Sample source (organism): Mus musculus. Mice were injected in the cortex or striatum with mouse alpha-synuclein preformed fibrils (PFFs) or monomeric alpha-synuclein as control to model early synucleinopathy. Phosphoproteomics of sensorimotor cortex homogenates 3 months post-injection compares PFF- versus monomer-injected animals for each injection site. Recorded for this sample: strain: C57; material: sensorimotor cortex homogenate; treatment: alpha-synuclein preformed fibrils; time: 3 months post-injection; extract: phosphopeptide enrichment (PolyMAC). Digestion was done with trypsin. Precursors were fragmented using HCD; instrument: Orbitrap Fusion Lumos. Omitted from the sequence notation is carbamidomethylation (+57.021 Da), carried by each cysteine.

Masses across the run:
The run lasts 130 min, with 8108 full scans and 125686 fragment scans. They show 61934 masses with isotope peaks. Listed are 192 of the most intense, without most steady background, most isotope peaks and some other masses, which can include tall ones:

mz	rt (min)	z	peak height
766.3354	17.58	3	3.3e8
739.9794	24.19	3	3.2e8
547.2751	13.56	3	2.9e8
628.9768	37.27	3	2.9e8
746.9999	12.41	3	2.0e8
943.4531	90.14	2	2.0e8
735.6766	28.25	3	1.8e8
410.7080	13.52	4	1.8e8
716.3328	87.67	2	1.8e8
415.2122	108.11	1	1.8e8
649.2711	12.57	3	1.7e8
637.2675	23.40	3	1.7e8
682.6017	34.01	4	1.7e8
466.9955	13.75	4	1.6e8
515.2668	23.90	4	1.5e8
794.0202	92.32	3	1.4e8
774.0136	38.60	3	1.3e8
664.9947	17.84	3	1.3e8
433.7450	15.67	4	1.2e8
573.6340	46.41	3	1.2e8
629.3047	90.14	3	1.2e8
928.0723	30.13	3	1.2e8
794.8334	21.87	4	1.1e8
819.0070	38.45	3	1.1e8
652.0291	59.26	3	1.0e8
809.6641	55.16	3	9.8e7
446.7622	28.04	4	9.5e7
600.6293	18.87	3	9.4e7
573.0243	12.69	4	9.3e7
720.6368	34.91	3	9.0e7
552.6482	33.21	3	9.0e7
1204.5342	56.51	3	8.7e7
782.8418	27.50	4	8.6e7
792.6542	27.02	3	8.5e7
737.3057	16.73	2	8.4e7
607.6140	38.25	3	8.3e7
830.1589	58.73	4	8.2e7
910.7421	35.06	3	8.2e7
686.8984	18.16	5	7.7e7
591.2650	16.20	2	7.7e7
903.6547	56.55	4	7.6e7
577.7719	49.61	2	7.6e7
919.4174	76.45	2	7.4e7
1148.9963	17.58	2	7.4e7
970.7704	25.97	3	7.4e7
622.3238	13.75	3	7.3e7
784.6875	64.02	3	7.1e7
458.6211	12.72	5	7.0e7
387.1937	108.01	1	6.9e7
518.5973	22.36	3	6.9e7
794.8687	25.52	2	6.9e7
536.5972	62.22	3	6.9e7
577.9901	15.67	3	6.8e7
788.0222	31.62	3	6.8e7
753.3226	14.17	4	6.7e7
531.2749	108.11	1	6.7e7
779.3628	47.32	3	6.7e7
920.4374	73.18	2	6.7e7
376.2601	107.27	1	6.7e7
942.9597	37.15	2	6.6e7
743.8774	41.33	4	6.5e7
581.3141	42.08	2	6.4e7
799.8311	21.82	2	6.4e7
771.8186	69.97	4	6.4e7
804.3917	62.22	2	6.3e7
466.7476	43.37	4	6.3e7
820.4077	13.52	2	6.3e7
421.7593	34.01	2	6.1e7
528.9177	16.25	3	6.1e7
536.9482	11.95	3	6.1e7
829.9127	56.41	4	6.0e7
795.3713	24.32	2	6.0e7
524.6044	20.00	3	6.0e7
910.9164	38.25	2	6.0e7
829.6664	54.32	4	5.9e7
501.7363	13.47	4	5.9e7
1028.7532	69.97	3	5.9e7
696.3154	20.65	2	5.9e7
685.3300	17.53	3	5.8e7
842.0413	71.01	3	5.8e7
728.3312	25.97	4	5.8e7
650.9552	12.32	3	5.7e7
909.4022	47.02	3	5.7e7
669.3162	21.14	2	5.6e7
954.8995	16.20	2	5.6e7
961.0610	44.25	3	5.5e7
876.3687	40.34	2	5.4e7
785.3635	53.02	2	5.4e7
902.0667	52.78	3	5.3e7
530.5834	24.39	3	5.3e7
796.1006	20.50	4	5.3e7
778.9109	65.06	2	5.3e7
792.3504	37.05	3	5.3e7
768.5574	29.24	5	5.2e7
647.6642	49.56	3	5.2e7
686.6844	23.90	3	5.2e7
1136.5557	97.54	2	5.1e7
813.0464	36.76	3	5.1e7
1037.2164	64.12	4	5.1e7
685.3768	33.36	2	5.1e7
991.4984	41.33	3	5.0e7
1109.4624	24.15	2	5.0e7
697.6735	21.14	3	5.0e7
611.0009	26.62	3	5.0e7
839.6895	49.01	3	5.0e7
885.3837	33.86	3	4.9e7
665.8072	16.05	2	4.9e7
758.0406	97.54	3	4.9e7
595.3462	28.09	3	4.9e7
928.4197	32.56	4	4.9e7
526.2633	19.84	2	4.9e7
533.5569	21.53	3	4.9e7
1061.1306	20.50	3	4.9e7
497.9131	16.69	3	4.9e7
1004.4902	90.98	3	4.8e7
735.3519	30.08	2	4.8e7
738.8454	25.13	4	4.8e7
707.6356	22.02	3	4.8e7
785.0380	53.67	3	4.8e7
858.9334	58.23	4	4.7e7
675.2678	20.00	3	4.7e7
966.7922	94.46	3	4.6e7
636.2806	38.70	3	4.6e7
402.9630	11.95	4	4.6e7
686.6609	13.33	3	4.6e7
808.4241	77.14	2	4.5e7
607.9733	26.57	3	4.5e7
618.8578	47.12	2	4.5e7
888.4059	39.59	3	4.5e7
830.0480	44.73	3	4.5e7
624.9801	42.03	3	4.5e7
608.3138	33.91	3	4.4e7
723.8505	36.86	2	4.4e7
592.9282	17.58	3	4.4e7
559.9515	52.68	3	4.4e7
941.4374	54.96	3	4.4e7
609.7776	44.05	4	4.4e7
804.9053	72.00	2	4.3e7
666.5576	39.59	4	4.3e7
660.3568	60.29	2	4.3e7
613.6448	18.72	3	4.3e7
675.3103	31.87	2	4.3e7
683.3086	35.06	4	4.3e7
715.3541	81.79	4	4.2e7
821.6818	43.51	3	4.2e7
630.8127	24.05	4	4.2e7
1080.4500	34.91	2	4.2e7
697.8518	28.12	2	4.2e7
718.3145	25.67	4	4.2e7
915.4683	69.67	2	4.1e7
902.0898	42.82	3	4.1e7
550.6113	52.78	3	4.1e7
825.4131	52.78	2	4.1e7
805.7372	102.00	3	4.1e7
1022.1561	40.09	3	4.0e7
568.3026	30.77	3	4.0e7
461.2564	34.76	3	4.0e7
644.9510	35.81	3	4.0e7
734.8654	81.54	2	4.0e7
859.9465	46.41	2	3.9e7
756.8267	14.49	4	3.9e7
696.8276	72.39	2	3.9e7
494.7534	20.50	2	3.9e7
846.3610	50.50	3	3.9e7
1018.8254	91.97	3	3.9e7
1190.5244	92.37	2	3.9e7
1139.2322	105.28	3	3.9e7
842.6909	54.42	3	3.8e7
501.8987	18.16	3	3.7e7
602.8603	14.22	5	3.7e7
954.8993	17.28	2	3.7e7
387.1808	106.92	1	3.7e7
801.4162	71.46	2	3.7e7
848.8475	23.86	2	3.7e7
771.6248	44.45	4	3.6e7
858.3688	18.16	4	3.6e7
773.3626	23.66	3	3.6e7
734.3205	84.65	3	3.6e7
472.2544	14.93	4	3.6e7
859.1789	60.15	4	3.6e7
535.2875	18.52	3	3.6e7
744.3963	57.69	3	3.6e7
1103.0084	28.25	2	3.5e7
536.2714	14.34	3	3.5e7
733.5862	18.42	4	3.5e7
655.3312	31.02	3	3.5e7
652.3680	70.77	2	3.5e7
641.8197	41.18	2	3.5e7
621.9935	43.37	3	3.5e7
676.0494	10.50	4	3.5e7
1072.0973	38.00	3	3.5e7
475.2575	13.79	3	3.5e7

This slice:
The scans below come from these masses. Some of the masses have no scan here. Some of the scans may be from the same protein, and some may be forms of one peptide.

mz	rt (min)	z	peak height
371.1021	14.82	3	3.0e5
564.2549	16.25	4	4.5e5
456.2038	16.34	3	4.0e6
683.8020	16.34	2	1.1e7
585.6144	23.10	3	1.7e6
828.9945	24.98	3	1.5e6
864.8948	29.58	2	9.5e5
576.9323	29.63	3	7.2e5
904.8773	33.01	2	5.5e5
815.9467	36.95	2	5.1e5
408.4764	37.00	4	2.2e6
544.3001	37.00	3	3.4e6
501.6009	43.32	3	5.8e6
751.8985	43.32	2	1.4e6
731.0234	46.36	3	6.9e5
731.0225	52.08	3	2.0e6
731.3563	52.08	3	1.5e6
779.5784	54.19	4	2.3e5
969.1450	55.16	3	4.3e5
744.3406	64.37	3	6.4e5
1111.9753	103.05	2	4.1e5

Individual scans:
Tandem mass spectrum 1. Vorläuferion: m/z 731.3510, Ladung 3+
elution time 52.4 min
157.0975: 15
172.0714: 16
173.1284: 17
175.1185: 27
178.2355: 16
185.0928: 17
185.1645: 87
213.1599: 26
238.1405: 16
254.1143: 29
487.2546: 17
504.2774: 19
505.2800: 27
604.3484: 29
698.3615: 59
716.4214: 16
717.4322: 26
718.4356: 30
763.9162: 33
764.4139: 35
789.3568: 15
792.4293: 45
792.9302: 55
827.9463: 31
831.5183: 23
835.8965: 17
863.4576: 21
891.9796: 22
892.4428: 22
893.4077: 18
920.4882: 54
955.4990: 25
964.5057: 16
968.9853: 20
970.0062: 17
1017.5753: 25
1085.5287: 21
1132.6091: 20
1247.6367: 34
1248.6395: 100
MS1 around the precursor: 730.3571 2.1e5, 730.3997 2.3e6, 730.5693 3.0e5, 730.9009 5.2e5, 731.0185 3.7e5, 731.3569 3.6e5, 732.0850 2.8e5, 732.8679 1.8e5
Candidate: SPS[Phospho]GGAAGPLLTPSQSLDGSRR at M+1 - low or S[Phospho]PSGGAAGPLLTPSQSLDGSRR at M+1 - very low
Protein: BTB/POZ domain-containing protein KCTD12 (Kctd12, Q6WVG3)
Fragment matches (best match):
- 157.0975: a2
- 175.1185: y1
- 185.0928: b2
- 238.1405: y4++
- 254.1143: b3-H3PO4
- 698.3615: p-H3PO4+++
- 763.9162: y14++
- 764.4139: y14++ isotope
- 792.4293: y15++
- 792.9302: y15++ isotope
- 827.9463: y16++
- 863.4576: y17++
- 891.9796: y18++
- 920.4882: y19++
- 1085.5287: y10-NH3

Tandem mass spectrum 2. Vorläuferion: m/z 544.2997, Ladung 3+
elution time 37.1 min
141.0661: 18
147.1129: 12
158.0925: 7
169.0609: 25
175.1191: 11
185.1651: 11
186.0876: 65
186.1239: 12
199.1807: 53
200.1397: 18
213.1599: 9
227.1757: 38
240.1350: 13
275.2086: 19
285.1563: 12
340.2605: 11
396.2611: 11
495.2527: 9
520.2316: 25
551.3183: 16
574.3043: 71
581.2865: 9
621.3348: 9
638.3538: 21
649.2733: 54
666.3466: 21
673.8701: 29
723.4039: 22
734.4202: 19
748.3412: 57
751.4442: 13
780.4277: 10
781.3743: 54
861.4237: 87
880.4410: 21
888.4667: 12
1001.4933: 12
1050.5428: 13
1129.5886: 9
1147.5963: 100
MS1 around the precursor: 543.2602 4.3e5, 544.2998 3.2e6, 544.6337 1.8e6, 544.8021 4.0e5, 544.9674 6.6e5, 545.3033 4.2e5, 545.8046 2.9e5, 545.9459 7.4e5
Candidate: ANVAKPGLVDDFEKK - high
Protein: ATP synthase peripheral stalk subunit d, mitochondrial (Atp5pd, Q9DCX2)
Fragment matches:
- 147.1129: y1
- 158.0925: a2
- 169.0609: b2-NH3
- 185.1651: LV-CO internal
- 186.0876: b2
- 200.1397: AK internal
- 213.1599: LV internal
- 275.2086: y2
- 285.1563: b3
- 396.2611: VAKP internal
- 551.3183: y4
- 574.3043: y10++
- 621.3348: b7-NH3
- 666.3466: y5
- 673.8701: y12++
- 723.4039: y13++
- 734.4202: b8-NH3
- 751.4442: b8
- 780.4277: y14++
- 781.3743: y6
- 880.4410: y7
- 1050.5428: y9
- 1129.5886: y10-H2O
- 1147.5963: y10

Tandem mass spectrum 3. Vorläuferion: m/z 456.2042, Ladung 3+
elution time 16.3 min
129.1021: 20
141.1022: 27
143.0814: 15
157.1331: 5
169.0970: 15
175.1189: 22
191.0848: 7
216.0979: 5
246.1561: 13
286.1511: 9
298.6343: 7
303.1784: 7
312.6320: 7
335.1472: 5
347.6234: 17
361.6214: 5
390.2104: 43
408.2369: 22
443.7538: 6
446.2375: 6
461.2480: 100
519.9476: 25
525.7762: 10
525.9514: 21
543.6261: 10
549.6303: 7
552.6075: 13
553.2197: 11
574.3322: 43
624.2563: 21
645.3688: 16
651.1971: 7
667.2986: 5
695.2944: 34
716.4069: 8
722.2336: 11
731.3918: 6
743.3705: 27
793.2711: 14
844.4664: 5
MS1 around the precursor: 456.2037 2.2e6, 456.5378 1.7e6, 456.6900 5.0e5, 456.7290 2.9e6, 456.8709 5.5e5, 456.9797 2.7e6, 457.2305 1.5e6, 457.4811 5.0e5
Candidate: SMS[Phospho]HQAAIASQR - fairly high or S[Phospho]MSHQAAIASQR - very low
Protein: Vacuolar protein sorting-associated protein 26B (Vps26b, Q8C0E2)
Fragment matches (best match):
- 143.0814: AA internal
- 175.1189: y1
- 191.0848: a2
- 216.0979: SQ internal
- 286.1511: y2-NH3
- 303.1784: y2
- 312.6320: b6-H3PO4++
- 361.6214: b6++
- 390.2104: y3
- 461.2480: y4
- 525.7762: y10-H3PO4++
- 553.2197: b5-H3PO4
- 574.3322: y5
- 624.2563: b6-H3PO4
- 645.3688: y6
- 651.1971: b5
- 695.2944: b7-H3PO4
- 716.4069: y7
- 722.2336: b6
- 793.2711: b7
- 844.4664: y8

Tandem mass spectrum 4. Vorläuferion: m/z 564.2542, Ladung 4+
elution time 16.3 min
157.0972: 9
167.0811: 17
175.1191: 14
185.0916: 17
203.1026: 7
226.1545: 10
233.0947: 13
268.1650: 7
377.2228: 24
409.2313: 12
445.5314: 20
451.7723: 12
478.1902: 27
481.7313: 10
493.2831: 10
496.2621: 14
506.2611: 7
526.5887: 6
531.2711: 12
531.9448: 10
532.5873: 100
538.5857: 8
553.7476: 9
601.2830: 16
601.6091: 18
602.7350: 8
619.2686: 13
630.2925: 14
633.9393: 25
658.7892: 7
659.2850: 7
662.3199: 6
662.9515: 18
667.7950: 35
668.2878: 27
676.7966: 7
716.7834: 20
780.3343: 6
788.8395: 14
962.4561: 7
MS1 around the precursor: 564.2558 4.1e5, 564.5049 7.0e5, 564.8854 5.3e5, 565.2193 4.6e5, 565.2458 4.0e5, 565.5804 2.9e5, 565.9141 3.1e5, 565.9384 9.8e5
Candidate: GPLSPKDSDS[Phospho]EVSQNHSPHR - medium or GPLSPKDS[Phospho]DSEVSQNHSPHR - very low
Protein: Tyrosine-protein phosphatase non-receptor type 3 (Ptpn3, A2ALK8)
Fragment matches (best match):
- 175.1191: y1
- 268.1650: b3
- 409.2313: y3
- 481.7313: y8++
- 496.2621: y4
- 531.2711: y9++
- 630.2925: y11-H3PO4++
- 633.9393: y16+++
- 662.9515: y17+++
- 788.8395: y14-H3PO4++
- 962.4561: y8

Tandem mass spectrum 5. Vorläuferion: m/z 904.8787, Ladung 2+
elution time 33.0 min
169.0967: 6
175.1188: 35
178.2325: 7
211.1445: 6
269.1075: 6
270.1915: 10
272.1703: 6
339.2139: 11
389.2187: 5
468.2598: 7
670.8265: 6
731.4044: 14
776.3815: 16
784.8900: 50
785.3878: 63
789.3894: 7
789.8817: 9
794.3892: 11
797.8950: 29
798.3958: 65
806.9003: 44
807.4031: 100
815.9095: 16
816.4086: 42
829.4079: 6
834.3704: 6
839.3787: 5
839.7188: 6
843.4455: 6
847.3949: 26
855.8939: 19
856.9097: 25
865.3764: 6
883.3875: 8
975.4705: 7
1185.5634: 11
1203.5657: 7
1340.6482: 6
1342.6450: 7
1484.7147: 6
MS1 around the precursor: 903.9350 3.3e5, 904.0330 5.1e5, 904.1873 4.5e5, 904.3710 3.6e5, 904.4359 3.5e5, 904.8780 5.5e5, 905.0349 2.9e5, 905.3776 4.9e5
Candidate: RIS[Phospho]ETS[Phospho]EDQTLVDR - medium or RIS[Phospho]ET[Phospho]SEDQTLVDR - very low or RISET[Phospho]S[Phospho]EDQTLVDR - very low
Protein: Histamine H1 receptor (Hrh1, P70174)
Fragment matches (best match):
- 175.1188: y1
- 270.1915: b2
- 339.2139: b3-H3PO4
- 389.2187: y3
- 468.2598: b4-H3PO4
- 731.4044: y6
- 829.4079: y7-NH3
- 855.8939: p-H3PO4++
- 975.4705: y8

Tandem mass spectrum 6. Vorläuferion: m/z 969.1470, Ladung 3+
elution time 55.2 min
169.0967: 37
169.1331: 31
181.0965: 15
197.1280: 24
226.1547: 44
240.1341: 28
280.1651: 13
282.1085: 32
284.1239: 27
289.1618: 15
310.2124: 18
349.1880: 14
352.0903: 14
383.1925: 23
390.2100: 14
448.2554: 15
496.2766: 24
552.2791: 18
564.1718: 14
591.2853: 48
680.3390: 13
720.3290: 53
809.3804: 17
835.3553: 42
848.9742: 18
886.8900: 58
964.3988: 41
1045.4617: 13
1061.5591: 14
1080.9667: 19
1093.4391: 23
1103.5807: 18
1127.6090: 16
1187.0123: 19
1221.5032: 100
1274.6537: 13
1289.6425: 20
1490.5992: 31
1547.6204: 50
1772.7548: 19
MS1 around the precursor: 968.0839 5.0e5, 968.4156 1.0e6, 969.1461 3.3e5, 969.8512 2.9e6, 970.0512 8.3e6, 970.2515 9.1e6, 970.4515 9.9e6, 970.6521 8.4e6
Candidate: TGQAGSLSGSPKPFS[Phospho]PQAPTPIMTKPDK - very low or T[Phospho]GQAGSLSGSPKPFSPQAPTPIMTKPDK - very low or TGQAGSLSGS[Phospho]PKPFSPQAPTPIMTKPDK - very low
Protein: Protein kinase C binding protein 1 (Zmynd8, Q80Y82), if the peptide is right
Fragment matches (best match):
- 1127.6090: y10
- 1274.6537: y24++

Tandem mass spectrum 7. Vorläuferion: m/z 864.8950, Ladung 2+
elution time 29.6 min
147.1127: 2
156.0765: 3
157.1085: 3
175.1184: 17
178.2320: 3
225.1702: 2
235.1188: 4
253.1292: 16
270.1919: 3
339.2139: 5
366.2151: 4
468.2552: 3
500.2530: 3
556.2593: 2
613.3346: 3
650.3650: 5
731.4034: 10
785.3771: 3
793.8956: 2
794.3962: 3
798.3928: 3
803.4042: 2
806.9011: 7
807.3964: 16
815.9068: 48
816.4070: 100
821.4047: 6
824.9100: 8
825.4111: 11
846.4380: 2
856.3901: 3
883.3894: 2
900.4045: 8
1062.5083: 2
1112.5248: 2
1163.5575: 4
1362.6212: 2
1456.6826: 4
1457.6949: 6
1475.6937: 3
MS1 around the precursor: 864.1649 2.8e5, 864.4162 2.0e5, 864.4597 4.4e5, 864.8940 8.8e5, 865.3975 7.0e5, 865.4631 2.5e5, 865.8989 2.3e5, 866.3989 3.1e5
Candidate: RIS[Phospho]ETSEDQTLVDR - high
Protein: Histamine H1 receptor (Hrh1, P70174)
Fragment matches:
- 157.1085: y1-H2O
- 175.1184: y1
- 270.1919: b2
- 339.2139: b3-H3PO4
- 468.2552: b4-H3PO4
- 731.4034: y6
- 785.3771: b7-H3PO4
- 815.9068: p-H3PO4++
- 846.4380: y7
- 856.3901: p-NH3++
- 900.4045: b8-H3PO4
- 1062.5083: y9
- 1163.5575: y10
- 1456.6826: b13-H3PO4
- 1457.6949: b13-H3PO4 isotope

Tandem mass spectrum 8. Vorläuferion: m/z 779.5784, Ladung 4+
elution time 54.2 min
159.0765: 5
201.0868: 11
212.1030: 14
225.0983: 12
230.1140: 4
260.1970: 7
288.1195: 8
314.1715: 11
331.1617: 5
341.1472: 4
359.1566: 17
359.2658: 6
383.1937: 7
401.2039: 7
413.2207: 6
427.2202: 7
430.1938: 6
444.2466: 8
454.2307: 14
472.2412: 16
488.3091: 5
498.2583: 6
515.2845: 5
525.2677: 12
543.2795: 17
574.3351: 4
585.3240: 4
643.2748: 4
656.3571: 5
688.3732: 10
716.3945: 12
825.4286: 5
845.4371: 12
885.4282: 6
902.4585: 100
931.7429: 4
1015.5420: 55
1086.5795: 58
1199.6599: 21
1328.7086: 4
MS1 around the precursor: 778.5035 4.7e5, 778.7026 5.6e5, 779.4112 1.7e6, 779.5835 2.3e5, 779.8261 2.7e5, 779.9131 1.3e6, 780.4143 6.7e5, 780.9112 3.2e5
Candidate: SHS[Phospho]ANDSEEFFREDDSGADLHNATNLR at M+1 - very low or SHSANDS[Phospho]EEFFREDDSGADLHNATNLR at M+1 - very low or SHSANDSEEFFREDDS[Phospho]GADLHNATNLR at M+1 - very low
Protein: Uncharacterized protein KIAA0930 homolog (Q3UE31), if the peptide is right
Fragment matches (best match):
- 225.0983: b2
- 413.2207: y7++
- 574.3351: y5
- 688.3732: y6
- 825.4286: y7

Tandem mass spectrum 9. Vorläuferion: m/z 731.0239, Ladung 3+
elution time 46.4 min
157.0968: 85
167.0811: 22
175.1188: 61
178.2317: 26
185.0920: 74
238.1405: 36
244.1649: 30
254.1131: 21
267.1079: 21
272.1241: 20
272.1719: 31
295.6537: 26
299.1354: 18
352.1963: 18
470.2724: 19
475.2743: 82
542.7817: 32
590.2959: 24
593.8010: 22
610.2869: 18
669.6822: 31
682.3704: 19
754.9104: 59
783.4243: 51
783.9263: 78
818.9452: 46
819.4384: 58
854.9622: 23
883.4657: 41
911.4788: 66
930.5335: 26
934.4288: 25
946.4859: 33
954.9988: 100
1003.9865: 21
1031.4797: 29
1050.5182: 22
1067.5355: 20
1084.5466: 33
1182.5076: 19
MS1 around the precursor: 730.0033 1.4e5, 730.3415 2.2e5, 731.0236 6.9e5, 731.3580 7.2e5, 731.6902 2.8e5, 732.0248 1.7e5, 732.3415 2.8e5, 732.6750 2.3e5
Candidate: SPSGGAAGPLLTPS[Phospho]QSLDGSRR - low or SPSGGAAGPLLTPSQS[Phospho]LDGSRR - low
Protein: BTB/POZ domain-containing protein KCTD12 (Kctd12, Q6WVG3)
Fragment matches (best match):
- 157.0968: a2
- 167.0811: b2-H2O
- 175.1188: y1
- 185.0920: b2
- 238.1405: y4++
- 254.1131: b3-H2O
- 272.1241: b3
- 295.6537: y5++
- 299.1354: PSGG internal
- 352.1963: y6++
- 475.2743: y4
- 542.7817: y10-H3PO4++
- 590.2959: y5
- 754.9104: y14-H3PO4++
- 783.4243: y15-H3PO4++
- 783.9263: y15-H3PO4++ isotope
- 818.9452: y16-H3PO4++
- 911.4788: y19-H3PO4++
- 954.9988: y20-H3PO4++
- 1003.9865: y20++
- 1084.5466: y10-H3PO4

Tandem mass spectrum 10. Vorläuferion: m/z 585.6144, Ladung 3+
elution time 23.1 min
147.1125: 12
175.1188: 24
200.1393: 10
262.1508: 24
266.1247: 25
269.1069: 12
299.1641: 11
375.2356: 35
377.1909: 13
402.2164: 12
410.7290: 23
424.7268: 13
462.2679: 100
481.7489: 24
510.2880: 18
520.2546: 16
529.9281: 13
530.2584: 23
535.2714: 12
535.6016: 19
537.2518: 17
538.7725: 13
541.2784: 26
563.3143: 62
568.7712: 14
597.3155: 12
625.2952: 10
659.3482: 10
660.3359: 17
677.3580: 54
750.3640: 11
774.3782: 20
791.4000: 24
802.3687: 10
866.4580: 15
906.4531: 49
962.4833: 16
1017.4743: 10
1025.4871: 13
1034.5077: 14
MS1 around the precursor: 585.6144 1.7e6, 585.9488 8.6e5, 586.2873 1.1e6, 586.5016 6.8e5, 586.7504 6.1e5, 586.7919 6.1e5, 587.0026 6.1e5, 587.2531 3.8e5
Candidate: KLMHSS[Phospho]SLNNTSISR - low or KLMHSSS[Phospho]LNNTSISR - very low
Protein: Phosphodiesterase (Pde4b, B1AWC9)
Fragment matches (best match):
- 175.1188: y1
- 262.1508: y2
- 269.1069: MH internal
- 299.1641: b5++
- 375.2356: y3
- 377.1909: b7-H3PO4++
- 462.2679: y4
- 510.2880: b4
- 563.3143: y5
- 597.3155: b5
- 659.3482: y6-H2O
- 660.3359: y6-NH3
- 677.3580: y6
- 774.3782: y7-NH3
- 791.4000: y7
- 866.4580: b8-H3PO4

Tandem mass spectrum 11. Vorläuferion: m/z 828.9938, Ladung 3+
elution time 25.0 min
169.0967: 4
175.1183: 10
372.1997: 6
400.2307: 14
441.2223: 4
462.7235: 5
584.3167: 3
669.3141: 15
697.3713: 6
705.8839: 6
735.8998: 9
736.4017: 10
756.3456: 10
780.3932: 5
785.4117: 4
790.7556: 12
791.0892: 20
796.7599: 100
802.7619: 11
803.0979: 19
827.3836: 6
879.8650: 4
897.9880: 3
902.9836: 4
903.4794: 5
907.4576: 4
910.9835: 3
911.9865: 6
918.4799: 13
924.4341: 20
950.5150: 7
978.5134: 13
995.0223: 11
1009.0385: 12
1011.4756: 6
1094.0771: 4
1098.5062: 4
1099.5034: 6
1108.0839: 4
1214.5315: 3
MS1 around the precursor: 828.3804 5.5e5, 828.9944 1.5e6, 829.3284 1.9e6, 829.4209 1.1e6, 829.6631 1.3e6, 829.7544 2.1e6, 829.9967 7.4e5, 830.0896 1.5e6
Candidate: VSTGDTS[Phospho]PCGTEDSSPASPMHER - low or VS[Phospho]TGDTSPCGTEDSSPASPMHER - very low or VSTGDTSPCGT[Phospho]EDSSPASPMHER - very low or VSTGDT[Phospho]SPCGTEDSSPASPMHER - very low
Protein: Uncharacterized protein KIAA0930 homolog (Q3UE31)
Fragment matches (best match):
- 169.0967: b2-H2O
- 175.1183: y1
- 441.2223: y3
- 462.7235: y8++
- 669.3141: y5
- 756.3456: y6
- 827.3836: y7
- 924.4341: y8
- 1011.4756: y9
- 1098.5062: y10

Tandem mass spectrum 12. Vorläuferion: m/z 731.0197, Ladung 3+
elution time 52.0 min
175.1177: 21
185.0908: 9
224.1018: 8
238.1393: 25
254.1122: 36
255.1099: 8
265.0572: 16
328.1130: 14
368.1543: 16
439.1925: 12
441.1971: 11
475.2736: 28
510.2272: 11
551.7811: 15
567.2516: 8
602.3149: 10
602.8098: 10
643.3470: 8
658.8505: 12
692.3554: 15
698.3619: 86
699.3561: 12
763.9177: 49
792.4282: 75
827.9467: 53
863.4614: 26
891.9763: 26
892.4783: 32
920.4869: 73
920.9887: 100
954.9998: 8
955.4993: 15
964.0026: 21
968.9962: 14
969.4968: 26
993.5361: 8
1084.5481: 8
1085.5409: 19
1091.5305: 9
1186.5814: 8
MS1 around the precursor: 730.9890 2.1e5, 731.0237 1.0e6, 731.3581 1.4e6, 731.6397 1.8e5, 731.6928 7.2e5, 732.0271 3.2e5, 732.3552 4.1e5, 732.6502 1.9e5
Candidate: S[Phospho]PSGGAAGPLLTPSQSLDGSRR - medium or SPS[Phospho]GGAAGPLLTPSQSLDGSRR - very low
Protein: BTB/POZ domain-containing protein KCTD12 (Kctd12, Q6WVG3)
Fragment matches (best match):
- 175.1177: y1
- 185.0908: PS internal
- 238.1393: y4++
- 254.1122: b3-H3PO4
- 265.0572: b2
- 368.1543: b5-H3PO4
- 439.1925: b6-H3PO4
- 475.2736: y4
- 510.2272: b7-H3PO4
- 551.7811: y10++
- 567.2516: b8-H3PO4
- 658.8505: y12++
- 698.3619: p-H3PO4+++
- 763.9177: y14++
- 792.4282: y15++
- 827.9467: y16++
- 863.4614: y17++
- 891.9763: y18++
- 892.4783: y18++ isotope
- 920.4869: y19++
- 920.9887: y19++ isotope
- 954.9998: y20-H2O++
- 955.4993: y20-H2O++ isotope
- 964.0026: y20++
- 1084.5481: y10-H2O
- 1085.5409: y10-NH3
- 1186.5814: y11-NH3

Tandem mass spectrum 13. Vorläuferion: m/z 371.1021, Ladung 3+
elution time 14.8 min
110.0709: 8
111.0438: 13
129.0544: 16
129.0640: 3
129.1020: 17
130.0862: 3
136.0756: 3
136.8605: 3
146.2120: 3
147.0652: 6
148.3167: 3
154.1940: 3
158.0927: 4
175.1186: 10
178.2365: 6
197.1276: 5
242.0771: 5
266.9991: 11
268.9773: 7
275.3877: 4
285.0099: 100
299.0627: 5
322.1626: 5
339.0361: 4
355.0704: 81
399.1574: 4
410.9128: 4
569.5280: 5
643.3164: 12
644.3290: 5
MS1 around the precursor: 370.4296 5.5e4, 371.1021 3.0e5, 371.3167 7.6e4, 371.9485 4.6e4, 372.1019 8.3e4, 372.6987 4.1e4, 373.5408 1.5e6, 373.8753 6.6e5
Candidate: no peptide assigned

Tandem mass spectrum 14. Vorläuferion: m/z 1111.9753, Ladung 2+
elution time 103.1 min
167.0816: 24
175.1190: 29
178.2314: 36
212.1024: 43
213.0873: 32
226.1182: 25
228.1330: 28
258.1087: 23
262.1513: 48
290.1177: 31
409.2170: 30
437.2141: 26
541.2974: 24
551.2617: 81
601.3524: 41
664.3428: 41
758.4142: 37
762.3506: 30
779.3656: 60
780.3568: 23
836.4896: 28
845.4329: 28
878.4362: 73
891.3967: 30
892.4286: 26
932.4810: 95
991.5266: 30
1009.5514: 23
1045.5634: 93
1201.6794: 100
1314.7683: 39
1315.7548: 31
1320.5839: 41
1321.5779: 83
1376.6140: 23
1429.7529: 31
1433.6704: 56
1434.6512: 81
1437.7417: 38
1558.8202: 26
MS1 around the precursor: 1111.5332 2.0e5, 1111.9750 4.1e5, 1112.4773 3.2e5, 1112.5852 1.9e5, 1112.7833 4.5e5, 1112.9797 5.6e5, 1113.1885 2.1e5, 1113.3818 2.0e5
Candidate: AMSMASILTNT[Phospho]MEELEESR - medium or AMSMASILT[Phospho]NTMEELEESR - very low
Protein: Sodium channel protein type 2 subunit alpha (Scn2a, B1AWN6)
Fragment matches (best match):
- 175.1190: y1
- 262.1513: y2
- 290.1177: b3
- 762.3506: y6
- 891.3967: y7
- 1320.5839: y11-H3PO4
- 1433.6704: y12-H3PO4

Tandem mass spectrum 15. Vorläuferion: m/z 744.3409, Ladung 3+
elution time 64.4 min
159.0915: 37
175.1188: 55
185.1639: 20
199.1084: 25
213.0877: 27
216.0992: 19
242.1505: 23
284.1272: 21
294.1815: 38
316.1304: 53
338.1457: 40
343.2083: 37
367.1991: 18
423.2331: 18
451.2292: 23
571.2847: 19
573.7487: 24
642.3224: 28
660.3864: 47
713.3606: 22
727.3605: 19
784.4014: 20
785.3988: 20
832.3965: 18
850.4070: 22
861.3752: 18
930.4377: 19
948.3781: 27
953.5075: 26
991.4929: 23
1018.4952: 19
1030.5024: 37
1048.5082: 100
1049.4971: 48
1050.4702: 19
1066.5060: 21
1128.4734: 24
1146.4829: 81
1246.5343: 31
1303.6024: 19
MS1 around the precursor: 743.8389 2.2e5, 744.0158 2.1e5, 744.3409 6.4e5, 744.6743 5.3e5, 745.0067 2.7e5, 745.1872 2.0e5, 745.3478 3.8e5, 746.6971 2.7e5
Candidate: WEIAAAAAETAPTSTYSS[Phospho]PAR - medium or WEIAAAAAETAPTSTYS[Phospho]SPAR - very low
Protein: a variant or close relative of Heat shock 70 kDa protein 12A (Hspa12a, Q8K0U4)
Fragment matches (best match):
- 159.0915: Imm-W
- 175.1188: y1
- 199.1084: PT internal
- 316.1304: b2
- 343.2083: y3
- 571.2847: b5
- 573.7487: y10++
- 642.3224: b6
- 713.3606: b7
- 784.4014: b8
- 785.3988: b8 isotope
- 850.4070: y8-H3PO4
- 948.3781: y8
- 1048.5082: y10-H3PO4
- 1128.4734: y10-H2O
- 1146.4829: y10

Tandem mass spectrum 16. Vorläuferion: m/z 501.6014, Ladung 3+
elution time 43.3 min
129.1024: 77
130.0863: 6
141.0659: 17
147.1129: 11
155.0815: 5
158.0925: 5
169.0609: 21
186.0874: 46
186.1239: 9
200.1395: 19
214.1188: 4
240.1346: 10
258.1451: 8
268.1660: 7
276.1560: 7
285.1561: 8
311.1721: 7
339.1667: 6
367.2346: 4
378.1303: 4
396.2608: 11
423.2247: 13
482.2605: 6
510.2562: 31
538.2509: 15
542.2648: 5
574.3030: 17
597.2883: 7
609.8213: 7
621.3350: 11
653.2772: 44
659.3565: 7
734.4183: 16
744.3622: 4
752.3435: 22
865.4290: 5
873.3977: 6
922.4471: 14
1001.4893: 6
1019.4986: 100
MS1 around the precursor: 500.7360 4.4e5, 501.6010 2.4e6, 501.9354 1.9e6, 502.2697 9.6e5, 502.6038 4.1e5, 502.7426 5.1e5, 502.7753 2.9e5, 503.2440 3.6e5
Against scan 2, the neutral mass is about 128.09 Da lighter. The peaks in common include scan 2's b2, b3 and y1. Moved by the same mass: scan 2's y4 to 423.2247 (y3 here), y5 to 538.2509 (y4 here), y6 to 653.2772 (y5 here), y7 to 752.3435 (y6 here), y9 to 922.4471 (y8 here).
Candidate: ANVAKPGLVDDFEK - high
Protein: ATP synthase peripheral stalk subunit d, mitochondrial (Atp5pd, Q9DCX2)
Fragment matches:
- 129.1024: y1-H2O
- 130.0863: y1-NH3
- 147.1129: y1
- 155.0815: PG internal
- 158.0925: a2
- 169.0609: b2-NH3
- 186.0874: b2
- 186.1239: NV-CO internal
- 200.1395: AK internal
- 214.1188: NV internal
- 258.1451: y2-H2O
- 268.1660: PGL internal
- 276.1560: y2
- 285.1561: b3
- 311.1721: b7-NH3++
- 339.1667: b4-NH3
- 367.2346: PGLV internal
- 378.1303: DDF internal
- 396.2608: VAKP internal
- 423.2247: y3
- 482.2605: PGLVD internal
- 510.2562: y9++
- 538.2509: y4
- 574.3030: y10++
- 597.2883: PGLVDD internal
- 609.8213: y11++
- 621.3350: b7-NH3
- 653.2772: y5
- 659.3565: y12++
- 734.4183: b8-NH3
- 752.3435: y6
- 865.4290: y7
- 922.4471: y8
- 1001.4893: y9-H2O
- 1019.4986: y9

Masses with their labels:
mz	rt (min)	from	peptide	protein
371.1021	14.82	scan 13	unknown	-
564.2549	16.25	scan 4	GPLSPKDSDS[Phospho]EVSQNHSPHR (site uncertain)	Ptpn3
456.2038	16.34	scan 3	SMS[Phospho]HQAAIASQR (site uncertain)	Vps26b
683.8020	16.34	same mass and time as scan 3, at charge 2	SMS[Phospho]HQAAIASQR (site uncertain)	Vps26b
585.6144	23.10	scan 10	KLMHSS[Phospho]SLNNTSISR (site uncertain)	Pde4b
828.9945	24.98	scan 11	VSTGDTS[Phospho]PCGTEDSSPASPMHER (site uncertain)	Uncharacterized protein KIAA0930 homolog (Q3UE31)
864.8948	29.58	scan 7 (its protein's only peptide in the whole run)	RIS[Phospho]ETSEDQTLVDR	Hrh1 (rests on one peptide)
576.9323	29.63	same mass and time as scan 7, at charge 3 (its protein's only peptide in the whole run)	RIS[Phospho]ETSEDQTLVDR	Hrh1 (rests on one peptide)
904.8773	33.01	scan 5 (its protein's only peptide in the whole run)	RIS[Phospho]ETS[Phospho]EDQTLVDR (site uncertain)	Hrh1 (rests on one peptide)
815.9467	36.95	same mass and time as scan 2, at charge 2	ANVAKPGLVDDFEKK	Atp5pd
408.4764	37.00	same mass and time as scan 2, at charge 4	ANVAKPGLVDDFEKK	Atp5pd
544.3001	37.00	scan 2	ANVAKPGLVDDFEKK	Atp5pd
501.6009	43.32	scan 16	ANVAKPGLVDDFEK	Atp5pd
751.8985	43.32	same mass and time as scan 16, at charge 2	ANVAKPGLVDDFEK	Atp5pd
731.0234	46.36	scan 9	SPSGGAAGPLLTPS[Phospho]QSLDGSRR (site uncertain)	Kctd12
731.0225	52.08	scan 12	S[Phospho]PSGGAAGPLLTPSQSLDGSRR (site uncertain)	Kctd12
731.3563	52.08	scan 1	SPS[Phospho]GGAAGPLLTPSQSLDGSRR at M+1 (site uncertain)	Kctd12
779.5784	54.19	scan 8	SHS[Phospho]ANDSEEFFREDDSGADLHNATNLR at M+1 (only a guess)	Uncharacterized protein KIAA0930 homolog (Q3UE31), if the peptide is right
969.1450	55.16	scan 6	TGQAGSLSGSPKPFS[Phospho]PQAPTPIMTKPDK (only a guess)	Zmynd8, if the peptide is right
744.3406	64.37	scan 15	WEIAAAAAETAPTSTYSS[Phospho]PAR (site uncertain)	a variant or close relative of Hspa12a
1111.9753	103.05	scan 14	AMSMASILTNT[Phospho]MEELEESR (site uncertain)	Scn2a

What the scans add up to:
- Scans 2 and 16: 2 peptides of ATP synthase peripheral stalk subunit d, mitochondrial (Atp5pd, Q9DCX2). These scans cover residues 59-73 of its 161 residues.